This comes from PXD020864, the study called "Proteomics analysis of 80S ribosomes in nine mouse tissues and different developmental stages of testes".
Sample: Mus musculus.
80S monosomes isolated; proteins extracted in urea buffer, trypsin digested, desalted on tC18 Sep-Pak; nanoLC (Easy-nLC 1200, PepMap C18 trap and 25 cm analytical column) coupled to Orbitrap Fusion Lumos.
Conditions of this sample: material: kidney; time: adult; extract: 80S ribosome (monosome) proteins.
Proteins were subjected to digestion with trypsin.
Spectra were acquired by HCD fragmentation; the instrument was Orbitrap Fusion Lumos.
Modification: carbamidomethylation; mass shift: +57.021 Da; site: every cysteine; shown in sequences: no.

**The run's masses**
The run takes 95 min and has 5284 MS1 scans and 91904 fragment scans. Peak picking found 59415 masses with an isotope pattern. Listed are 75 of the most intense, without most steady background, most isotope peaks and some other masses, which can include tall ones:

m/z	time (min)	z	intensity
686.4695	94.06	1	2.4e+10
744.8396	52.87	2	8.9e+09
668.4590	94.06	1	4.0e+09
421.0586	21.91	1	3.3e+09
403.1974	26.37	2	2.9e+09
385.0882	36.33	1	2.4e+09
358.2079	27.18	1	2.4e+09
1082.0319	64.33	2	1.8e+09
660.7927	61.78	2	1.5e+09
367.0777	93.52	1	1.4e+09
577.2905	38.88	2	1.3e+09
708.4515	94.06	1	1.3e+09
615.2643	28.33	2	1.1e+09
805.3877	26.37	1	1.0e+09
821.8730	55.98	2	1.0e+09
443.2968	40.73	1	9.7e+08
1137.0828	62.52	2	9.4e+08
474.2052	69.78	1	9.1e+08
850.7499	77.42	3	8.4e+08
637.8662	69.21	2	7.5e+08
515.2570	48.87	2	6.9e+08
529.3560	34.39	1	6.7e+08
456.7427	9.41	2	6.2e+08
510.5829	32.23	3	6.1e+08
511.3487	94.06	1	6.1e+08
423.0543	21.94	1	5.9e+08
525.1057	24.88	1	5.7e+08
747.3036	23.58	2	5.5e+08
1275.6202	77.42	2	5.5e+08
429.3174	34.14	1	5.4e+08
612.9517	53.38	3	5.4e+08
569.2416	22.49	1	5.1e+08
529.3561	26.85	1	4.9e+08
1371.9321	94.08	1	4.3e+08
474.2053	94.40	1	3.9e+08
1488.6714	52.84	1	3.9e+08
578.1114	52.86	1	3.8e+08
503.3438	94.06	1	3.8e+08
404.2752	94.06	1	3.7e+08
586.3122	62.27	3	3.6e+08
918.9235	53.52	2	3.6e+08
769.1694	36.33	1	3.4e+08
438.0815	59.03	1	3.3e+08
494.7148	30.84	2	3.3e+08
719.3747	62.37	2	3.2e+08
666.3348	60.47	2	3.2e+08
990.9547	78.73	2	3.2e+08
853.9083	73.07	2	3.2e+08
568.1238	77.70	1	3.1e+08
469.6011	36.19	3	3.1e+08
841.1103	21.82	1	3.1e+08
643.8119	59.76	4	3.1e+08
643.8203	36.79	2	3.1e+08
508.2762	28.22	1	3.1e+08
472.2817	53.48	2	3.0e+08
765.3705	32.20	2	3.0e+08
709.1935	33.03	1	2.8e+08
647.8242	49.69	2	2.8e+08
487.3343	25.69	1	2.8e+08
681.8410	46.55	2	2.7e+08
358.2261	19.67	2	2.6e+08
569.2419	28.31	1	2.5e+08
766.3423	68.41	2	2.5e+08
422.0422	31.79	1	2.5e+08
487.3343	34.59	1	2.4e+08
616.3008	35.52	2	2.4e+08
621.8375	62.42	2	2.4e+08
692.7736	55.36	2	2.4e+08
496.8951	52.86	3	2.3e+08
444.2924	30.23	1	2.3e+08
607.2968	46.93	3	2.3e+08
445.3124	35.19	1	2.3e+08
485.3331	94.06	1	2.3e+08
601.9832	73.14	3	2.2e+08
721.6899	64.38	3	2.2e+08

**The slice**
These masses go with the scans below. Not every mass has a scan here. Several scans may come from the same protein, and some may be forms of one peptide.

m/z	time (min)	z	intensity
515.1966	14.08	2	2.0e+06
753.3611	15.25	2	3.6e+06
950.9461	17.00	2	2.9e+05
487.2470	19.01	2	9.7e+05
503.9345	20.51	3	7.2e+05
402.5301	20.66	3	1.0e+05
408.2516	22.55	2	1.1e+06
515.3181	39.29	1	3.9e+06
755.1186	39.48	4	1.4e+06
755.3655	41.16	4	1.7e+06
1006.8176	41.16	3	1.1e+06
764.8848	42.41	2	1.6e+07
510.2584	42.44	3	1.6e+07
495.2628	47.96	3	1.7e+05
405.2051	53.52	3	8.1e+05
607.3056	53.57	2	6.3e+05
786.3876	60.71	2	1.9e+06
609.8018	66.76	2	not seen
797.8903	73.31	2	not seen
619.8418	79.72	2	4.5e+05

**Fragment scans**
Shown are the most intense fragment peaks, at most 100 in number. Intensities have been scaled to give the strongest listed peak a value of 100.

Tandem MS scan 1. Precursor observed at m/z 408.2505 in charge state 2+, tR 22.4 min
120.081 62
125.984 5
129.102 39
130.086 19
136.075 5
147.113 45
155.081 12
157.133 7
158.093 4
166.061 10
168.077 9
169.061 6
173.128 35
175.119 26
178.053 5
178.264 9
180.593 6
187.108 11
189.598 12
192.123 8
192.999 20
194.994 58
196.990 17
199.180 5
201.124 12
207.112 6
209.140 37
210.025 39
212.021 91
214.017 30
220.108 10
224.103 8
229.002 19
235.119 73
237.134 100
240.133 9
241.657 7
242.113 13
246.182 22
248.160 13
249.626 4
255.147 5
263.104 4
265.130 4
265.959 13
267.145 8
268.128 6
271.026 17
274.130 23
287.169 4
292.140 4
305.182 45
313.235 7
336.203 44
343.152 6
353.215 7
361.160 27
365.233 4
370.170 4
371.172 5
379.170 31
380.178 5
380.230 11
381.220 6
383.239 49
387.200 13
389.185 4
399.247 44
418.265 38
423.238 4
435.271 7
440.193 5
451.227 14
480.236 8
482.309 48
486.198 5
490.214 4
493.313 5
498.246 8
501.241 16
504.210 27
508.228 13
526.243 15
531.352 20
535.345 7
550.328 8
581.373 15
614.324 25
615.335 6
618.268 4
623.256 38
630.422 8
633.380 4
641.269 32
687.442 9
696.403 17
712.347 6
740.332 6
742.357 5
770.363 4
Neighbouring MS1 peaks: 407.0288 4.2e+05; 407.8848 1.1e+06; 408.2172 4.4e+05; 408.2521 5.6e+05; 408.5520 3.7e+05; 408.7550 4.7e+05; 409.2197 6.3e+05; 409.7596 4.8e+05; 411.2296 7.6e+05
Best match: QGVLLGTK
Estimated confidence: very strong
Alternatives: none found
Marked peaks: y(1)-H2O 129.102 | y(1)-NH3 130.086 | y(1) 147.113 | a(2) 158.093 | b(2)-H2O 168.077 | b(2)-NH3 169.061 | y(4)-NH3++ 201.124 | y(2) 248.160 | b(3)-H2O 267.145 | b(3)-NH3 268.128 | y(3)-H2O 287.169 | y(3) 305.182 | b(4)-H2O 380.230 | precursor-H2O++ 399.247 | y(4) 418.265 | b(5)-H2O 493.313 | y(5) 531.352 | y(6) 630.422 | y(7) 687.442
Probable second peptide in the scan: HPGSFDVVHVK, 3+, precursor 407.88. Ions: b(2) 235.119 | y(2) 246.182 | b(3) 292.140 | b(4) 379.170 | y(3) 383.239 | y(4) 482.309 | b(5) 526.243 | b(6) 641.269 | y(6) 696.403 | b(7) 740.332

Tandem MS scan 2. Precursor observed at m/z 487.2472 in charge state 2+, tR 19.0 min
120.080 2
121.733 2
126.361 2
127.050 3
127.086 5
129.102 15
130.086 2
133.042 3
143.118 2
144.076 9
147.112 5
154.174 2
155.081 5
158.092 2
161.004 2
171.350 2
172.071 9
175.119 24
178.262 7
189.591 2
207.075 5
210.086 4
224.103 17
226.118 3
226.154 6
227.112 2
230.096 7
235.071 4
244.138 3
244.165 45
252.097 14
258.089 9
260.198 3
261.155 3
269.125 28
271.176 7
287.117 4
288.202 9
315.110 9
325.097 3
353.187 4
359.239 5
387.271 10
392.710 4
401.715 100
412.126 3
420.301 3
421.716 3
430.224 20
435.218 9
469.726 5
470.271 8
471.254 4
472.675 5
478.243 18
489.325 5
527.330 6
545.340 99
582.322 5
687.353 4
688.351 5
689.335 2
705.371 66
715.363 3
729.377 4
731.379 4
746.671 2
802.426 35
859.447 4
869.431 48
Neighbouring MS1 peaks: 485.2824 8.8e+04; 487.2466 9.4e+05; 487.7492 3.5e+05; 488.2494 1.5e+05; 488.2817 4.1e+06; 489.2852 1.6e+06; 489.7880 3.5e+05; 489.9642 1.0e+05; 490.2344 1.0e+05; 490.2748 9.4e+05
Best match: NGPCGTVLR
Estimated confidence: very strong
Alternatives: none found
Marked peaks: int. GP-CO 127.086 | imm(C(cam)) 133.042 | a(2) 144.076 | int. GP 155.081 | y(1)-NH3 158.092 | b(2) 172.071 | y(1) 175.119 | int. PC-CO 230.096 | b(3)-NH3 252.097 | int. PC 258.089 | b(3) 269.125 | y(2)-NH3 271.176 | y(2) 288.202 | int. GPC 315.110 | y(6)++ 353.187 | y(3) 387.271 | y(7)-H2O++ 392.710 | y(7)++ 401.715 | b(4)-NH3 412.126 | y(8)-NH3++ 421.716 | y(8)++ 430.224 | precursor-H2O++ 478.243 | y(5)-H2O 527.330 | y(5) 545.340 | y(6)-H2O 687.353 | y(6) 705.371 | y(7) 802.426 | y(8) 859.447

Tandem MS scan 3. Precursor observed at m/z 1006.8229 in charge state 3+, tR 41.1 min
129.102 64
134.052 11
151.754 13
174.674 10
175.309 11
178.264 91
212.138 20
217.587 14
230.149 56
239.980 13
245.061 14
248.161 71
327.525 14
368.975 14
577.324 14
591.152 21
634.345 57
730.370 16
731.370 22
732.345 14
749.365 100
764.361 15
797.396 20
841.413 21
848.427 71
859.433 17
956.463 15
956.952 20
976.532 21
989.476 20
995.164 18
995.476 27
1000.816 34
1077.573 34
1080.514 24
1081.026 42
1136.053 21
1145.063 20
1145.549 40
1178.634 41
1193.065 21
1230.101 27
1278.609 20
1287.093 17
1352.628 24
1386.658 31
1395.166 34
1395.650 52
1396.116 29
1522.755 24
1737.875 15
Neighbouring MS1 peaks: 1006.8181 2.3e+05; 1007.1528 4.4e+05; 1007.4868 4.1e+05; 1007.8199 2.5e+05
Best match: TKSENGLEFTSSGSANTETTKVN(+0.98)GSLETK
Estimated confidence: strong
Alternatives: none found
Marked peaks: y(1)-H2O 129.102 | b(2)-H2O 212.138 | b(2) 230.149 | y(2) 248.161 | y(5) 577.324 | y(6) 634.345 | b(7) 730.370 | y(7)-H2O 731.370 | y(7)-NH3 732.345 | y(7) 749.365 | y(15)++ 797.396 | b(8)-H2O 841.413 | y(8) 848.427 | y(19)++ 956.463 | y(9) 976.532 | b(9)-NH3 989.476 | precursor-H2O+++ 1000.816 | y(10) 1077.573 | y(21)++ 1080.514 | y(22)-H2O++ 1136.053 | y(11) 1178.634 | b(23)++ 1193.065 | y(24)++ 1230.101 | y(25)-NH3++ 1278.609 | y(25)++ 1287.093 | y(27)-NH3++ 1386.658 | y(27)++ 1395.166 | y(14) 1522.755 | y(17) 1737.875

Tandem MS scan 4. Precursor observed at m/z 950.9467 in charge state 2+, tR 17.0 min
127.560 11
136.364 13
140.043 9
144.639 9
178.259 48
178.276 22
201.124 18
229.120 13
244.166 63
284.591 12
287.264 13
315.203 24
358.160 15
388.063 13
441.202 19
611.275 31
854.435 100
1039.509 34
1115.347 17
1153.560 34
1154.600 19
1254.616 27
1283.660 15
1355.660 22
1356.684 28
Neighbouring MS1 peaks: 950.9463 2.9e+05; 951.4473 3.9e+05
Best match: EVETSTTNGQPDQQAAPK
Estimated confidence: very strong
Alternatives: none found
Marked peaks: a(2) 201.124 | b(2) 229.120 | y(2) 244.166 | y(3) 315.203 | b(3) 358.160 | b(4)-H2O 441.202 | int. PDQQAA 611.275 | y(8) 854.435 | y(10) 1039.509 | y(11) 1153.560 | y(12) 1254.616 | y(13) 1355.660

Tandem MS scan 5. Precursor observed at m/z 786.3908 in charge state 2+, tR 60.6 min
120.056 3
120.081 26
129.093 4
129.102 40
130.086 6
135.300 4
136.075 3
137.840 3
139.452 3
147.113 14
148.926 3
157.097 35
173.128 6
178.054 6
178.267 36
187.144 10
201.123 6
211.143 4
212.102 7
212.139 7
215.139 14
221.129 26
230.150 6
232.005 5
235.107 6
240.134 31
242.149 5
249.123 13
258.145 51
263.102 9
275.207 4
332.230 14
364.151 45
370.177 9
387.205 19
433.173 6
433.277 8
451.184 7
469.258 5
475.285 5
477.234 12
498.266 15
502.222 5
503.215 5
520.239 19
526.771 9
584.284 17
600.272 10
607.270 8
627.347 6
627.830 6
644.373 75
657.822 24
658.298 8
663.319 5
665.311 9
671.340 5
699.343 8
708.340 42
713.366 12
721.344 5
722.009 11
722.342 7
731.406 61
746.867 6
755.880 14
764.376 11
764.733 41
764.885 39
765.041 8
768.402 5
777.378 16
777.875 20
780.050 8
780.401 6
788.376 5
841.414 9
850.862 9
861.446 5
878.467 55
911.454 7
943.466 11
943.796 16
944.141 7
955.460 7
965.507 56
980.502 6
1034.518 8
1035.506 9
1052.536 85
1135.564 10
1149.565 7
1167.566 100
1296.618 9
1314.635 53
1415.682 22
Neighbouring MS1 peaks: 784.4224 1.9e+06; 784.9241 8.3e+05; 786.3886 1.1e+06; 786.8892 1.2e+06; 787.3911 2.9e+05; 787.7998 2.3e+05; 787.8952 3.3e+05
Best match: (+43.01)-LTFDSSFSPNTGKK
Estimated confidence: moderate
Alternatives: none found
Marked peaks: imm(F) 120.081 | a(1) 129.102 | y(1)-NH3 130.086 | y(1) 147.113 | b(1) 157.097 | int. PN 212.102 | int. TF-CO 221.129 | a(2) 230.150 | int. SF 235.107 | b(2)-H2O 240.134 | int. TF 249.123 | b(2) 258.145 | int. FD 263.102 | y(2) 275.207 | y(3) 332.230 | int. TFD 364.151 | b(3)-H2O 387.205 | y(4) 433.277 | int. TFDS 451.184 | int. PNTGK 498.266 | b(4) 520.239 | y(10)++ 526.771 | y(11)++ 584.284 | b(5) 607.270 | y(6)-NH3 627.347 | y(6) 644.373 | y(12)++ 657.822 | y(13)-H2O++ 699.343 | y(13)++ 708.340 | y(7) 731.406 | precursor-H2O++ 777.378 | precursor-NH3++ 777.875 | y(8)-NH3 861.446 | y(8) 878.467 | y(9) 965.507 | y(10)-H2O 1034.518 | y(10)-NH3 1035.506 | y(10) 1052.536 | y(11)-H2O 1149.565 | y(11) 1167.566 | y(12)-H2O 1296.618 | y(12) 1314.635 | y(13) 1415.682

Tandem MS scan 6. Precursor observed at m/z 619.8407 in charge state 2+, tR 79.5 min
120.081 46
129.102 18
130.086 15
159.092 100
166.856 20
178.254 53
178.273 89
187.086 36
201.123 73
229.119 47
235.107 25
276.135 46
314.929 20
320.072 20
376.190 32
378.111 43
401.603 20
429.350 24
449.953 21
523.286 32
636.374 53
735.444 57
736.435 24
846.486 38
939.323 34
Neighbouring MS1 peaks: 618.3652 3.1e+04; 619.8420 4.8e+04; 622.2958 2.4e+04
Best match: DLFQVIYNVK
Estimated confidence: very strong
Alternatives: none found
Marked peaks: imm(F) 120.081 | y(1)-H2O 129.102 | y(1)-NH3 130.086 | a(2) 201.123 | b(2) 229.119 | b(3) 376.190 | y(4) 523.286 | y(5) 636.374 | y(6) 735.444

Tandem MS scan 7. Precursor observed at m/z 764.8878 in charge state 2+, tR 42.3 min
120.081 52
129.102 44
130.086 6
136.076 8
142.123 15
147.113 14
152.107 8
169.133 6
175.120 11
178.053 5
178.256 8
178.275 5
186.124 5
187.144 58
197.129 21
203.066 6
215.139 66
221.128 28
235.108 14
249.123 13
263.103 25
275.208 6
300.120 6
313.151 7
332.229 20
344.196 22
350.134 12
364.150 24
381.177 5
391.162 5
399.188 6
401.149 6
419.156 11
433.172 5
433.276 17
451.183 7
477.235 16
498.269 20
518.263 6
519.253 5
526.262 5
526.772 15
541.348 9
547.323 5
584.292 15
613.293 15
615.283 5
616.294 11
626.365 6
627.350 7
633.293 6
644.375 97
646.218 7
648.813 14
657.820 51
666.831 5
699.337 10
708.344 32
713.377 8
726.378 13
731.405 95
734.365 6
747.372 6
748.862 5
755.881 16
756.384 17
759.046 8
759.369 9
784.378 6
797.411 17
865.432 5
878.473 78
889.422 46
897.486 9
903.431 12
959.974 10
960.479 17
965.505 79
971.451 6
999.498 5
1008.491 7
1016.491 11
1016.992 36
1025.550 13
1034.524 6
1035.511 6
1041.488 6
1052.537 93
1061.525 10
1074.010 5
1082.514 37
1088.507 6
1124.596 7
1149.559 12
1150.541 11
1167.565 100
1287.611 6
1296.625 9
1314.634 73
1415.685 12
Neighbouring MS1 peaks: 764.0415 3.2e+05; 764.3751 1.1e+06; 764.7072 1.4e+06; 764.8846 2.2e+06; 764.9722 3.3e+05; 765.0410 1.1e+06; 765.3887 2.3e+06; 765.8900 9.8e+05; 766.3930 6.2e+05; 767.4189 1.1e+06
Best match: LTFDSSFSPNTGKK
Estimated confidence: very strong
Alternatives: none found
Marked peaks: imm(F) 120.081 | y(1)-H2O 129.102 | y(1)-NH3 130.086 | y(1) 147.113 | int. GK 186.124 | a(2) 187.144 | b(2)-H2O 197.129 | int. DS 203.066 | b(2) 215.139 | int. TF-CO 221.128 | int. SF 235.108 | int. TF 249.123 | int. FD 263.103 | y(2) 275.208 | int. PNT 313.151 | y(3) 332.229 | b(3)-H2O 344.196 | int. FDS 350.134 | int. TFD 364.150 | y(4) 433.276 | int. TFDS 451.183 | b(4) 477.235 | int. PNTGK 498.269 | y(10)-NH3++ 518.263 | y(10)++ 526.772 | y(5) 547.323 | y(6)-H2O 626.365 | y(6)-NH3 627.350 | b(6)-H2O 633.293 | y(6) 644.375 | y(12)-H2O++ 648.813 | y(12)++ 657.820 | y(13)-H2O++ 699.337 | y(13)++ 708.344 | y(7) 731.405 | precursor-H2O++ 755.881 | precursor-H2O++ iso1 756.384 | y(8) 878.473 | y(9) 965.505 | y(10)-H2O 1034.524 | y(10)-NH3 1035.511 | y(10) 1052.537 | y(11)-H2O 1149.559 | y(11)-NH3 1150.541 | y(11) 1167.565 | y(12)-H2O 1296.625 | y(12) 1314.634 | y(13) 1415.685

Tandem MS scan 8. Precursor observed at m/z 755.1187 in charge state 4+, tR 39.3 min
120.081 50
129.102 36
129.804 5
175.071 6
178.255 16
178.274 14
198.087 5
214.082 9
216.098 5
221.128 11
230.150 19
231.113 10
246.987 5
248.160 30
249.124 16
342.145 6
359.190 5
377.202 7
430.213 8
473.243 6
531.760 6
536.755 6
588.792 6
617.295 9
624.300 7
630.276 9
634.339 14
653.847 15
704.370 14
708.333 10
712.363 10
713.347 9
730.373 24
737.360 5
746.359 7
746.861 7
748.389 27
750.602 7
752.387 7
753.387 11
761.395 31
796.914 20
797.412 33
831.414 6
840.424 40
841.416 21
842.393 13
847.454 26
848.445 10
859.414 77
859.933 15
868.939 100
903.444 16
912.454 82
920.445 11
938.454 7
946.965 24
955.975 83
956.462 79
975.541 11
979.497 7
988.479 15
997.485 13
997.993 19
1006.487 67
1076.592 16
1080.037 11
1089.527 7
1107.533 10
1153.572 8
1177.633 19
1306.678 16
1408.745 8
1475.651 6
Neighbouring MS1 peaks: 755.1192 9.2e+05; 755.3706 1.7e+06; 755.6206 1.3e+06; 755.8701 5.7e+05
Against scan 3, the neutral mass is about 1.00 Da lighter. Shared peaks include scan 3's b(2), b(7), y(2) and y(6). Shifted by that mass, divided by the ion's charge: scan 3's y(9) to 975.541, y(10) to 1076.592, y(11) to 1177.633, y(15)++ to 796.914, y(19)++ to 955.975.
Best match: TKSENGLEFTSSGSANTETTKVNGSLETK
Estimated confidence: very strong
Alternatives: none found
Marked peaks: imm(F) 120.081 | y(1)-H2O 129.102 | int. SS 175.071 | int. NT-H2O 198.087 | int. NT 216.098 | int. FT-CO 221.128 | b(2) 230.150 | int. FT-H2O 231.113 | y(2) 248.160 | int. FT 249.124 | y(3)-H2O 359.190 | y(3) 377.202 | b(8)++ 430.213 | b(6) 617.295 | y(6) 634.339 | y(12)++ 653.847 | y(13)++ 704.370 | b(7)-H2O 712.363 | b(7)-NH3 713.347 | b(7) 730.373 | y(7) 748.389 | precursor-H2O++++ 750.602 | y(14)-H2O++ 752.387 | y(14)++ 761.395 | y(15)++ 796.914 | y(15)++ iso1 797.412 | y(16)-H2O++ 831.414 | y(16)++ 840.424 | b(8)-H2O 841.416 | b(8)-NH3 842.393 | y(8) 847.454 | b(8) 859.414 | y(17)-H2O++ 859.933 | y(17)++ 868.939 | y(18)-H2O++ 903.444 | y(18)++ 912.454 | y(19)-H2O++ 946.965 | y(19)++ 955.975 | y(9) 975.541 | b(9)-H2O 988.479 | y(20)-H2O++ 997.485 | y(20)-NH3++ 997.993 | b(9) 1006.487 | y(10) 1076.592 | y(21)++ 1080.037 | b(10)-H2O 1089.527 | b(10) 1107.533 | y(11) 1177.633 | y(12) 1306.678

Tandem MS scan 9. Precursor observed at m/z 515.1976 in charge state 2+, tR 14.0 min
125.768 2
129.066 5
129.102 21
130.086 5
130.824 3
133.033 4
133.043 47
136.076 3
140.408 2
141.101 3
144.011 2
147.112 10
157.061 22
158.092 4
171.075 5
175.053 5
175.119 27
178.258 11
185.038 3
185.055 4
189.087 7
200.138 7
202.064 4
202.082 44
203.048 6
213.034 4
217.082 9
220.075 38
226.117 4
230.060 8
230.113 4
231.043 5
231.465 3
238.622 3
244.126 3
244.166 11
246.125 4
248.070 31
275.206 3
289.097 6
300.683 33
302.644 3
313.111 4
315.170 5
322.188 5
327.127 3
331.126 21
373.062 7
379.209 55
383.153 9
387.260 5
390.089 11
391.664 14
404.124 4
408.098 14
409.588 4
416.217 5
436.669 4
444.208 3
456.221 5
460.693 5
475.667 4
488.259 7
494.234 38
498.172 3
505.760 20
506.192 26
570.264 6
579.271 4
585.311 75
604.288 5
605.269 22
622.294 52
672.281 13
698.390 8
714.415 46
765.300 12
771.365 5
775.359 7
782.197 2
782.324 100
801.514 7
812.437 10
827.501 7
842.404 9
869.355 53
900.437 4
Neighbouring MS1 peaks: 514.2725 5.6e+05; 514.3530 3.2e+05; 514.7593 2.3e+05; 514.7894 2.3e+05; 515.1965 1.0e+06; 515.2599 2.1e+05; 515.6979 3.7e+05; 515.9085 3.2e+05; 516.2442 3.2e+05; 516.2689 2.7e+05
Best match: CSCQDGFR
Estimated confidence: very strong
Alternatives: none found
Marked peaks: a(1) 133.043 | y(1)-NH3 158.092 | y(1) 175.119 | a(2) 220.075 | b(2)-H2O 230.060 | b(2) 248.070 | int. CQ 289.097 | y(5)-H2O++ 302.644 | y(2) 322.188 | y(3) 379.209 | y(6)-NH3++ 383.153 | b(3)-H2O 390.089 | y(6)++ 391.664 | int. CQD 404.124 | b(3) 408.098 | y(4) 494.234 | precursor-H2O++ 506.192 | y(5)-H2O 604.288 | y(5)-NH3 605.269 | y(5) 622.294 | y(6)-NH3 765.300 | y(6) 782.324 | y(7) 869.355
Probable second peptide in the scan: DKYEPAAVSEHGDK, 3+, precursor 515.91. Ions: y(1) 147.112 | y(4) 456.221 | y(7) 771.365 | b(7) 775.359 | y(8) 842.404

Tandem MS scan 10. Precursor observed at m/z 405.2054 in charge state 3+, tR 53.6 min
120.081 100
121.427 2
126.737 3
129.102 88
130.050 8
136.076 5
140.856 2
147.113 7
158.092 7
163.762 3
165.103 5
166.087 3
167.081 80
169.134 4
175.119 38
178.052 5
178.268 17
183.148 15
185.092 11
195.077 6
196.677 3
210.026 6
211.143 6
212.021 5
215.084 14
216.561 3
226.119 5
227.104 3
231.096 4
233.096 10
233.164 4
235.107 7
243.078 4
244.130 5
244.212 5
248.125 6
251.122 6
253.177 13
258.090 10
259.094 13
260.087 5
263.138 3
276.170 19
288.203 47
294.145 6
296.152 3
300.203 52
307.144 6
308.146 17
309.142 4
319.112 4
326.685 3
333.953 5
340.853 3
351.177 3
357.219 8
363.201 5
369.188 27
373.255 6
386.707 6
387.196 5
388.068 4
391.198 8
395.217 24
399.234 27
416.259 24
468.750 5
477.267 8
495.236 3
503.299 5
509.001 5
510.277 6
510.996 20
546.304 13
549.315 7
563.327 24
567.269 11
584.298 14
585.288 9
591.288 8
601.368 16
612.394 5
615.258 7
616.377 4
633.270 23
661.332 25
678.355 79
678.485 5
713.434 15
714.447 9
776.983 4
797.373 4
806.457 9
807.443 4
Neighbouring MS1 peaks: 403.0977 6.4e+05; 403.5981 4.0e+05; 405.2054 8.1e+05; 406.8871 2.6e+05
Best match: EMFKDFQLR
Estimated confidence: very strong
Alternatives: none found
Marked peaks: imm(F) 120.081 | y(1)-NH3 158.092 | y(1) 175.119 | a(2) 233.096 | b(2)-H2O 243.078 | y(2) 288.203 | int. FKD 391.198 | y(6)-NH3++ 395.217 | y(3)-NH3 399.234 | y(3) 416.259 | y(7)-NH3++ 468.750 | y(7)++ 477.267 | y(4)-NH3 546.304 | y(4) 563.327 | b(5)-H2O 633.270 | y(5)-NH3 661.332 | y(5) 678.355 | y(6) 806.457

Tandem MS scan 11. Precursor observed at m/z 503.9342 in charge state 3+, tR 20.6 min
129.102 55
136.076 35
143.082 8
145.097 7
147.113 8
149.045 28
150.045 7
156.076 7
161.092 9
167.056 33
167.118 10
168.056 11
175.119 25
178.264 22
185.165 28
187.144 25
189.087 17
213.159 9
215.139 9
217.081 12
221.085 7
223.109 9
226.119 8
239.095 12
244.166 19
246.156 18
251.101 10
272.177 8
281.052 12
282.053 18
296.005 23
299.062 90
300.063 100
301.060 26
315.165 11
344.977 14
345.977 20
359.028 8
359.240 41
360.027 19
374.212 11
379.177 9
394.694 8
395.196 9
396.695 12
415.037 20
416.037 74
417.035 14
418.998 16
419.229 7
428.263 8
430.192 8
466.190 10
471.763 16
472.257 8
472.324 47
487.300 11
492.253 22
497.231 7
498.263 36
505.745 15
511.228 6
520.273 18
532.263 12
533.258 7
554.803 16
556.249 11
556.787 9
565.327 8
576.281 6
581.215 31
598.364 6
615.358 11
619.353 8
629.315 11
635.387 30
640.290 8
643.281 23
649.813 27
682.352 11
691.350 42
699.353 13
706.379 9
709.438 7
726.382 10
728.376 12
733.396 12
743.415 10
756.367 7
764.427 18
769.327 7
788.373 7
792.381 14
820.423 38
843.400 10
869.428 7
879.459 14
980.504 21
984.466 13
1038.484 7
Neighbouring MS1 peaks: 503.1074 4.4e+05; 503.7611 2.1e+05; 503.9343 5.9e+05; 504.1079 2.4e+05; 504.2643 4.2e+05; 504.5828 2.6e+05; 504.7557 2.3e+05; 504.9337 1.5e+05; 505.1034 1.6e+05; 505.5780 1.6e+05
Best match: KGSEKTDEYLLAR
Estimated confidence: very strong
Alternatives: none found
Marked peaks: imm(Y) 136.076 | y(1) 175.119 | y(2) 246.156 | y(3) 359.240 | y(4) 472.324 | precursor-NH3+++ 498.263 | b(9)-NH3++ 511.228 | y(9)++ 554.803 | b(10)++ 576.281 | y(5) 635.387 | y(12)-H2O++ 682.352 | y(12)++ 691.350 | y(6) 764.427 | y(7) 879.459 | y(8) 980.504

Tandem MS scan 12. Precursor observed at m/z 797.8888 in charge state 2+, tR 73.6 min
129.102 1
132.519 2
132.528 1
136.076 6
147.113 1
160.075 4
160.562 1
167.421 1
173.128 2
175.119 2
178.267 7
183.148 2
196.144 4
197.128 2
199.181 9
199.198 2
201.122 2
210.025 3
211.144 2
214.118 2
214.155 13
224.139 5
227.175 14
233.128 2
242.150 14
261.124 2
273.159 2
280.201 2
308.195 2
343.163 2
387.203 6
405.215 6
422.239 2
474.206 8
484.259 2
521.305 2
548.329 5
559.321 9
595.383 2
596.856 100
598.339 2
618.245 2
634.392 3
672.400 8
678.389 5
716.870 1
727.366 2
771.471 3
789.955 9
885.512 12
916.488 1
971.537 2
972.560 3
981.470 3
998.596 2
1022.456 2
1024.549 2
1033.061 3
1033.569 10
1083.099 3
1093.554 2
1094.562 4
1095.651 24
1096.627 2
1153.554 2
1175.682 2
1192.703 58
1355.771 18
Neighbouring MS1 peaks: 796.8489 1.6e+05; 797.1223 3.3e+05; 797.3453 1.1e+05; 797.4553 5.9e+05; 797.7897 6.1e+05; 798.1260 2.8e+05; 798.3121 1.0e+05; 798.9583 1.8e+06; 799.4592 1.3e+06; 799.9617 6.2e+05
Best match: unassigned

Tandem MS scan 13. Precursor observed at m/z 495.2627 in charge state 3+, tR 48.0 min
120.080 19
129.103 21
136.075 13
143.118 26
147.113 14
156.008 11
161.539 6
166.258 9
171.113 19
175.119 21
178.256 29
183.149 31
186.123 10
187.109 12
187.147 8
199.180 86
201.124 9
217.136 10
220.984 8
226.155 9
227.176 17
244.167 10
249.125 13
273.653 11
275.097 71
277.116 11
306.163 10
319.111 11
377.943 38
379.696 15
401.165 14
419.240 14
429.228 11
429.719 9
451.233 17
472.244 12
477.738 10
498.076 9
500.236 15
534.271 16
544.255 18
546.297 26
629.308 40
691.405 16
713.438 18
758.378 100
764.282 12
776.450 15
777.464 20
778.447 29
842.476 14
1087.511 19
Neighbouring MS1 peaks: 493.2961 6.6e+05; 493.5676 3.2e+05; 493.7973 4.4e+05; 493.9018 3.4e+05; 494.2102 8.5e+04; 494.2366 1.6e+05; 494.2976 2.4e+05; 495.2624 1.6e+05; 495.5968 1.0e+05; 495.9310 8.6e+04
Best match: LIGIDDVPDARGDK
Estimated confidence: strong
Alternatives: none found
Marked peaks: y(1)-H2O 129.103 | y(1) 147.113 | a(2) 199.180 | b(2) 227.176 | y(5)++ 273.653 | y(7)++ 379.696 | int. GIDD 401.165 | y(8)++ 429.228 | y(9)-H2O++ 477.738 | y(10)++ 544.255 | y(5) 546.297 | y(12)++ 629.308 | y(7) 758.378 | y(10) 1087.511

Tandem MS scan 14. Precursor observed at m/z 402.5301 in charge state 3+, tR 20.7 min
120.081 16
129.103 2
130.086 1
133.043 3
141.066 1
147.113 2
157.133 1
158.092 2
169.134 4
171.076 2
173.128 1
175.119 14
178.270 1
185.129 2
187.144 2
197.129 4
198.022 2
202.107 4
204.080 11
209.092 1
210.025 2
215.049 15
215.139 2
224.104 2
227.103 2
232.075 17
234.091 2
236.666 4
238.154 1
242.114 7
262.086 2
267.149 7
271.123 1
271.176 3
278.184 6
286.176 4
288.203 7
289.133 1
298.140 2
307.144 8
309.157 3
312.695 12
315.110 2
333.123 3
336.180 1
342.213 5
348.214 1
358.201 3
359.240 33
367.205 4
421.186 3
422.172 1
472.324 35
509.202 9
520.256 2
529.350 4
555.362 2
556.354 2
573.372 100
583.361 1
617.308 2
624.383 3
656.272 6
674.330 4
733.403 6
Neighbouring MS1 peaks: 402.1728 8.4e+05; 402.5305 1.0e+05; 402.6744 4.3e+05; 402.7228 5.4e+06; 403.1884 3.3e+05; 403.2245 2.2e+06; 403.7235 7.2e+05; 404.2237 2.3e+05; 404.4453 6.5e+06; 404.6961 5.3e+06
Best match: KKCEANPACK
Estimated confidence: weak
Alternatives: none found
Marked peaks: b(2)++ 129.103 | y(1)-NH3 130.086 | imm(C(cam)) 133.043 | y(1) 147.113 | y(2)-H2O 289.133 | y(2) 307.144 | b(5)++ 309.157 | b(5) 617.308
Probable second peptide in the scan: ACTIAIR, 2+, precursor 402.72. Ions: y(1) 175.119 | b(2) 232.075 | y(2) 288.203 | b(3) 333.123 | y(3) 359.240 | y(4) 472.324 | y(5) 573.372 | y(6) 733.403

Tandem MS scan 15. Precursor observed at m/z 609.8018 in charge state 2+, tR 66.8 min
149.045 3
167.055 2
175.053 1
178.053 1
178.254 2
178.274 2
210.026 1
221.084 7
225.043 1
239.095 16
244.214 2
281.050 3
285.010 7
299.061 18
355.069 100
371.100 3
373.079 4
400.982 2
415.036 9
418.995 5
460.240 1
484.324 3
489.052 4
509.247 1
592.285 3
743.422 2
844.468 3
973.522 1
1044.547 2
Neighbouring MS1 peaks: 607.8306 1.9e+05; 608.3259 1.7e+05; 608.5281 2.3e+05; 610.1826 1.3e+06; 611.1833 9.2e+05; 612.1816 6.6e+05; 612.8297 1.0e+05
Best match: (+43.01)-MAETCVPVLR
Estimated confidence: weak
Alternatives: none found
Marked peaks: b(1) 175.053 | y(4) 484.324 | y(6) 743.422 | y(7) 844.468 | y(9) 1044.547

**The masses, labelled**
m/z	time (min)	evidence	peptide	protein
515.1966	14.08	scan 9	CSCQDGFR	Umod
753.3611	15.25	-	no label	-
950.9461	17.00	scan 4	EVETSTTNGQPDQQAAPK	Dab2
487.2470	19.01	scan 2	NGPCGTVLR	Umod
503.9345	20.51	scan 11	KGSEKTDEYLLAR	Dab2
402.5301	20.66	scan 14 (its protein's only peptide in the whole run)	KKCEANPACK (only a guess)	Gfra3, if the peptide is right (rests on one peptide)
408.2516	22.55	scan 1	QGVLLGTK	Dab2
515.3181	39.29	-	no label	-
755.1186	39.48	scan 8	TKSENGLEFTSSGSANTETTKVNGSLETK	Vdac1
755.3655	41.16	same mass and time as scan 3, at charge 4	TKSENGLEFTSSGSANTETTKVN(+0.98)GSLETK	Vdac1
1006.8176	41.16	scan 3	TKSENGLEFTSSGSANTETTKVN(+0.98)GSLETK	Vdac1
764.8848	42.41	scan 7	LTFDSSFSPNTGKK	Vdac1
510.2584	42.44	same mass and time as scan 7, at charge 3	LTFDSSFSPNTGKK	Vdac1
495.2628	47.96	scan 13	LIGIDDVPDARGDK	Dab2
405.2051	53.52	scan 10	EMFKDFQLR	Dab2
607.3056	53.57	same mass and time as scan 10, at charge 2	EMFKDFQLR	Dab2
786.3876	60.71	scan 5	(+43.01)-LTFDSSFSPNTGKK (uncertain)	Vdac1, if the peptide is right
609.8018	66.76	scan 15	(+43.01)-MAETCVPVLR (only a guess)	Umod, if the peptide is right
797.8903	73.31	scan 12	no label	-
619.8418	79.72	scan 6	DLFQVIYNVK	Dab2

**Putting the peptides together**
- Scans 1, 4, 6, 10, 11 and 13: 6 peptides of Disabled homolog 2 (Dab2, P98078). These scans cover residues 4-21, 30-42, 54-67, 164-173, 651-659 and 719-726 of its 766 residues.
- Scans 2 and 9: 2 peptides of Uromodulin (Umod, Q91X17). These scans cover residues 91-98 and 387-395 of its 642 residues. Scan 15 may belong here too.
- Scans 3, 7 and 8: 2 peptides of Non-selective voltage-gated ion channel VDAC1 (Vdac1, Q60932). These scans cover residues 46-74 and 110-123 of its 296 residues. Scan 5 may belong here too.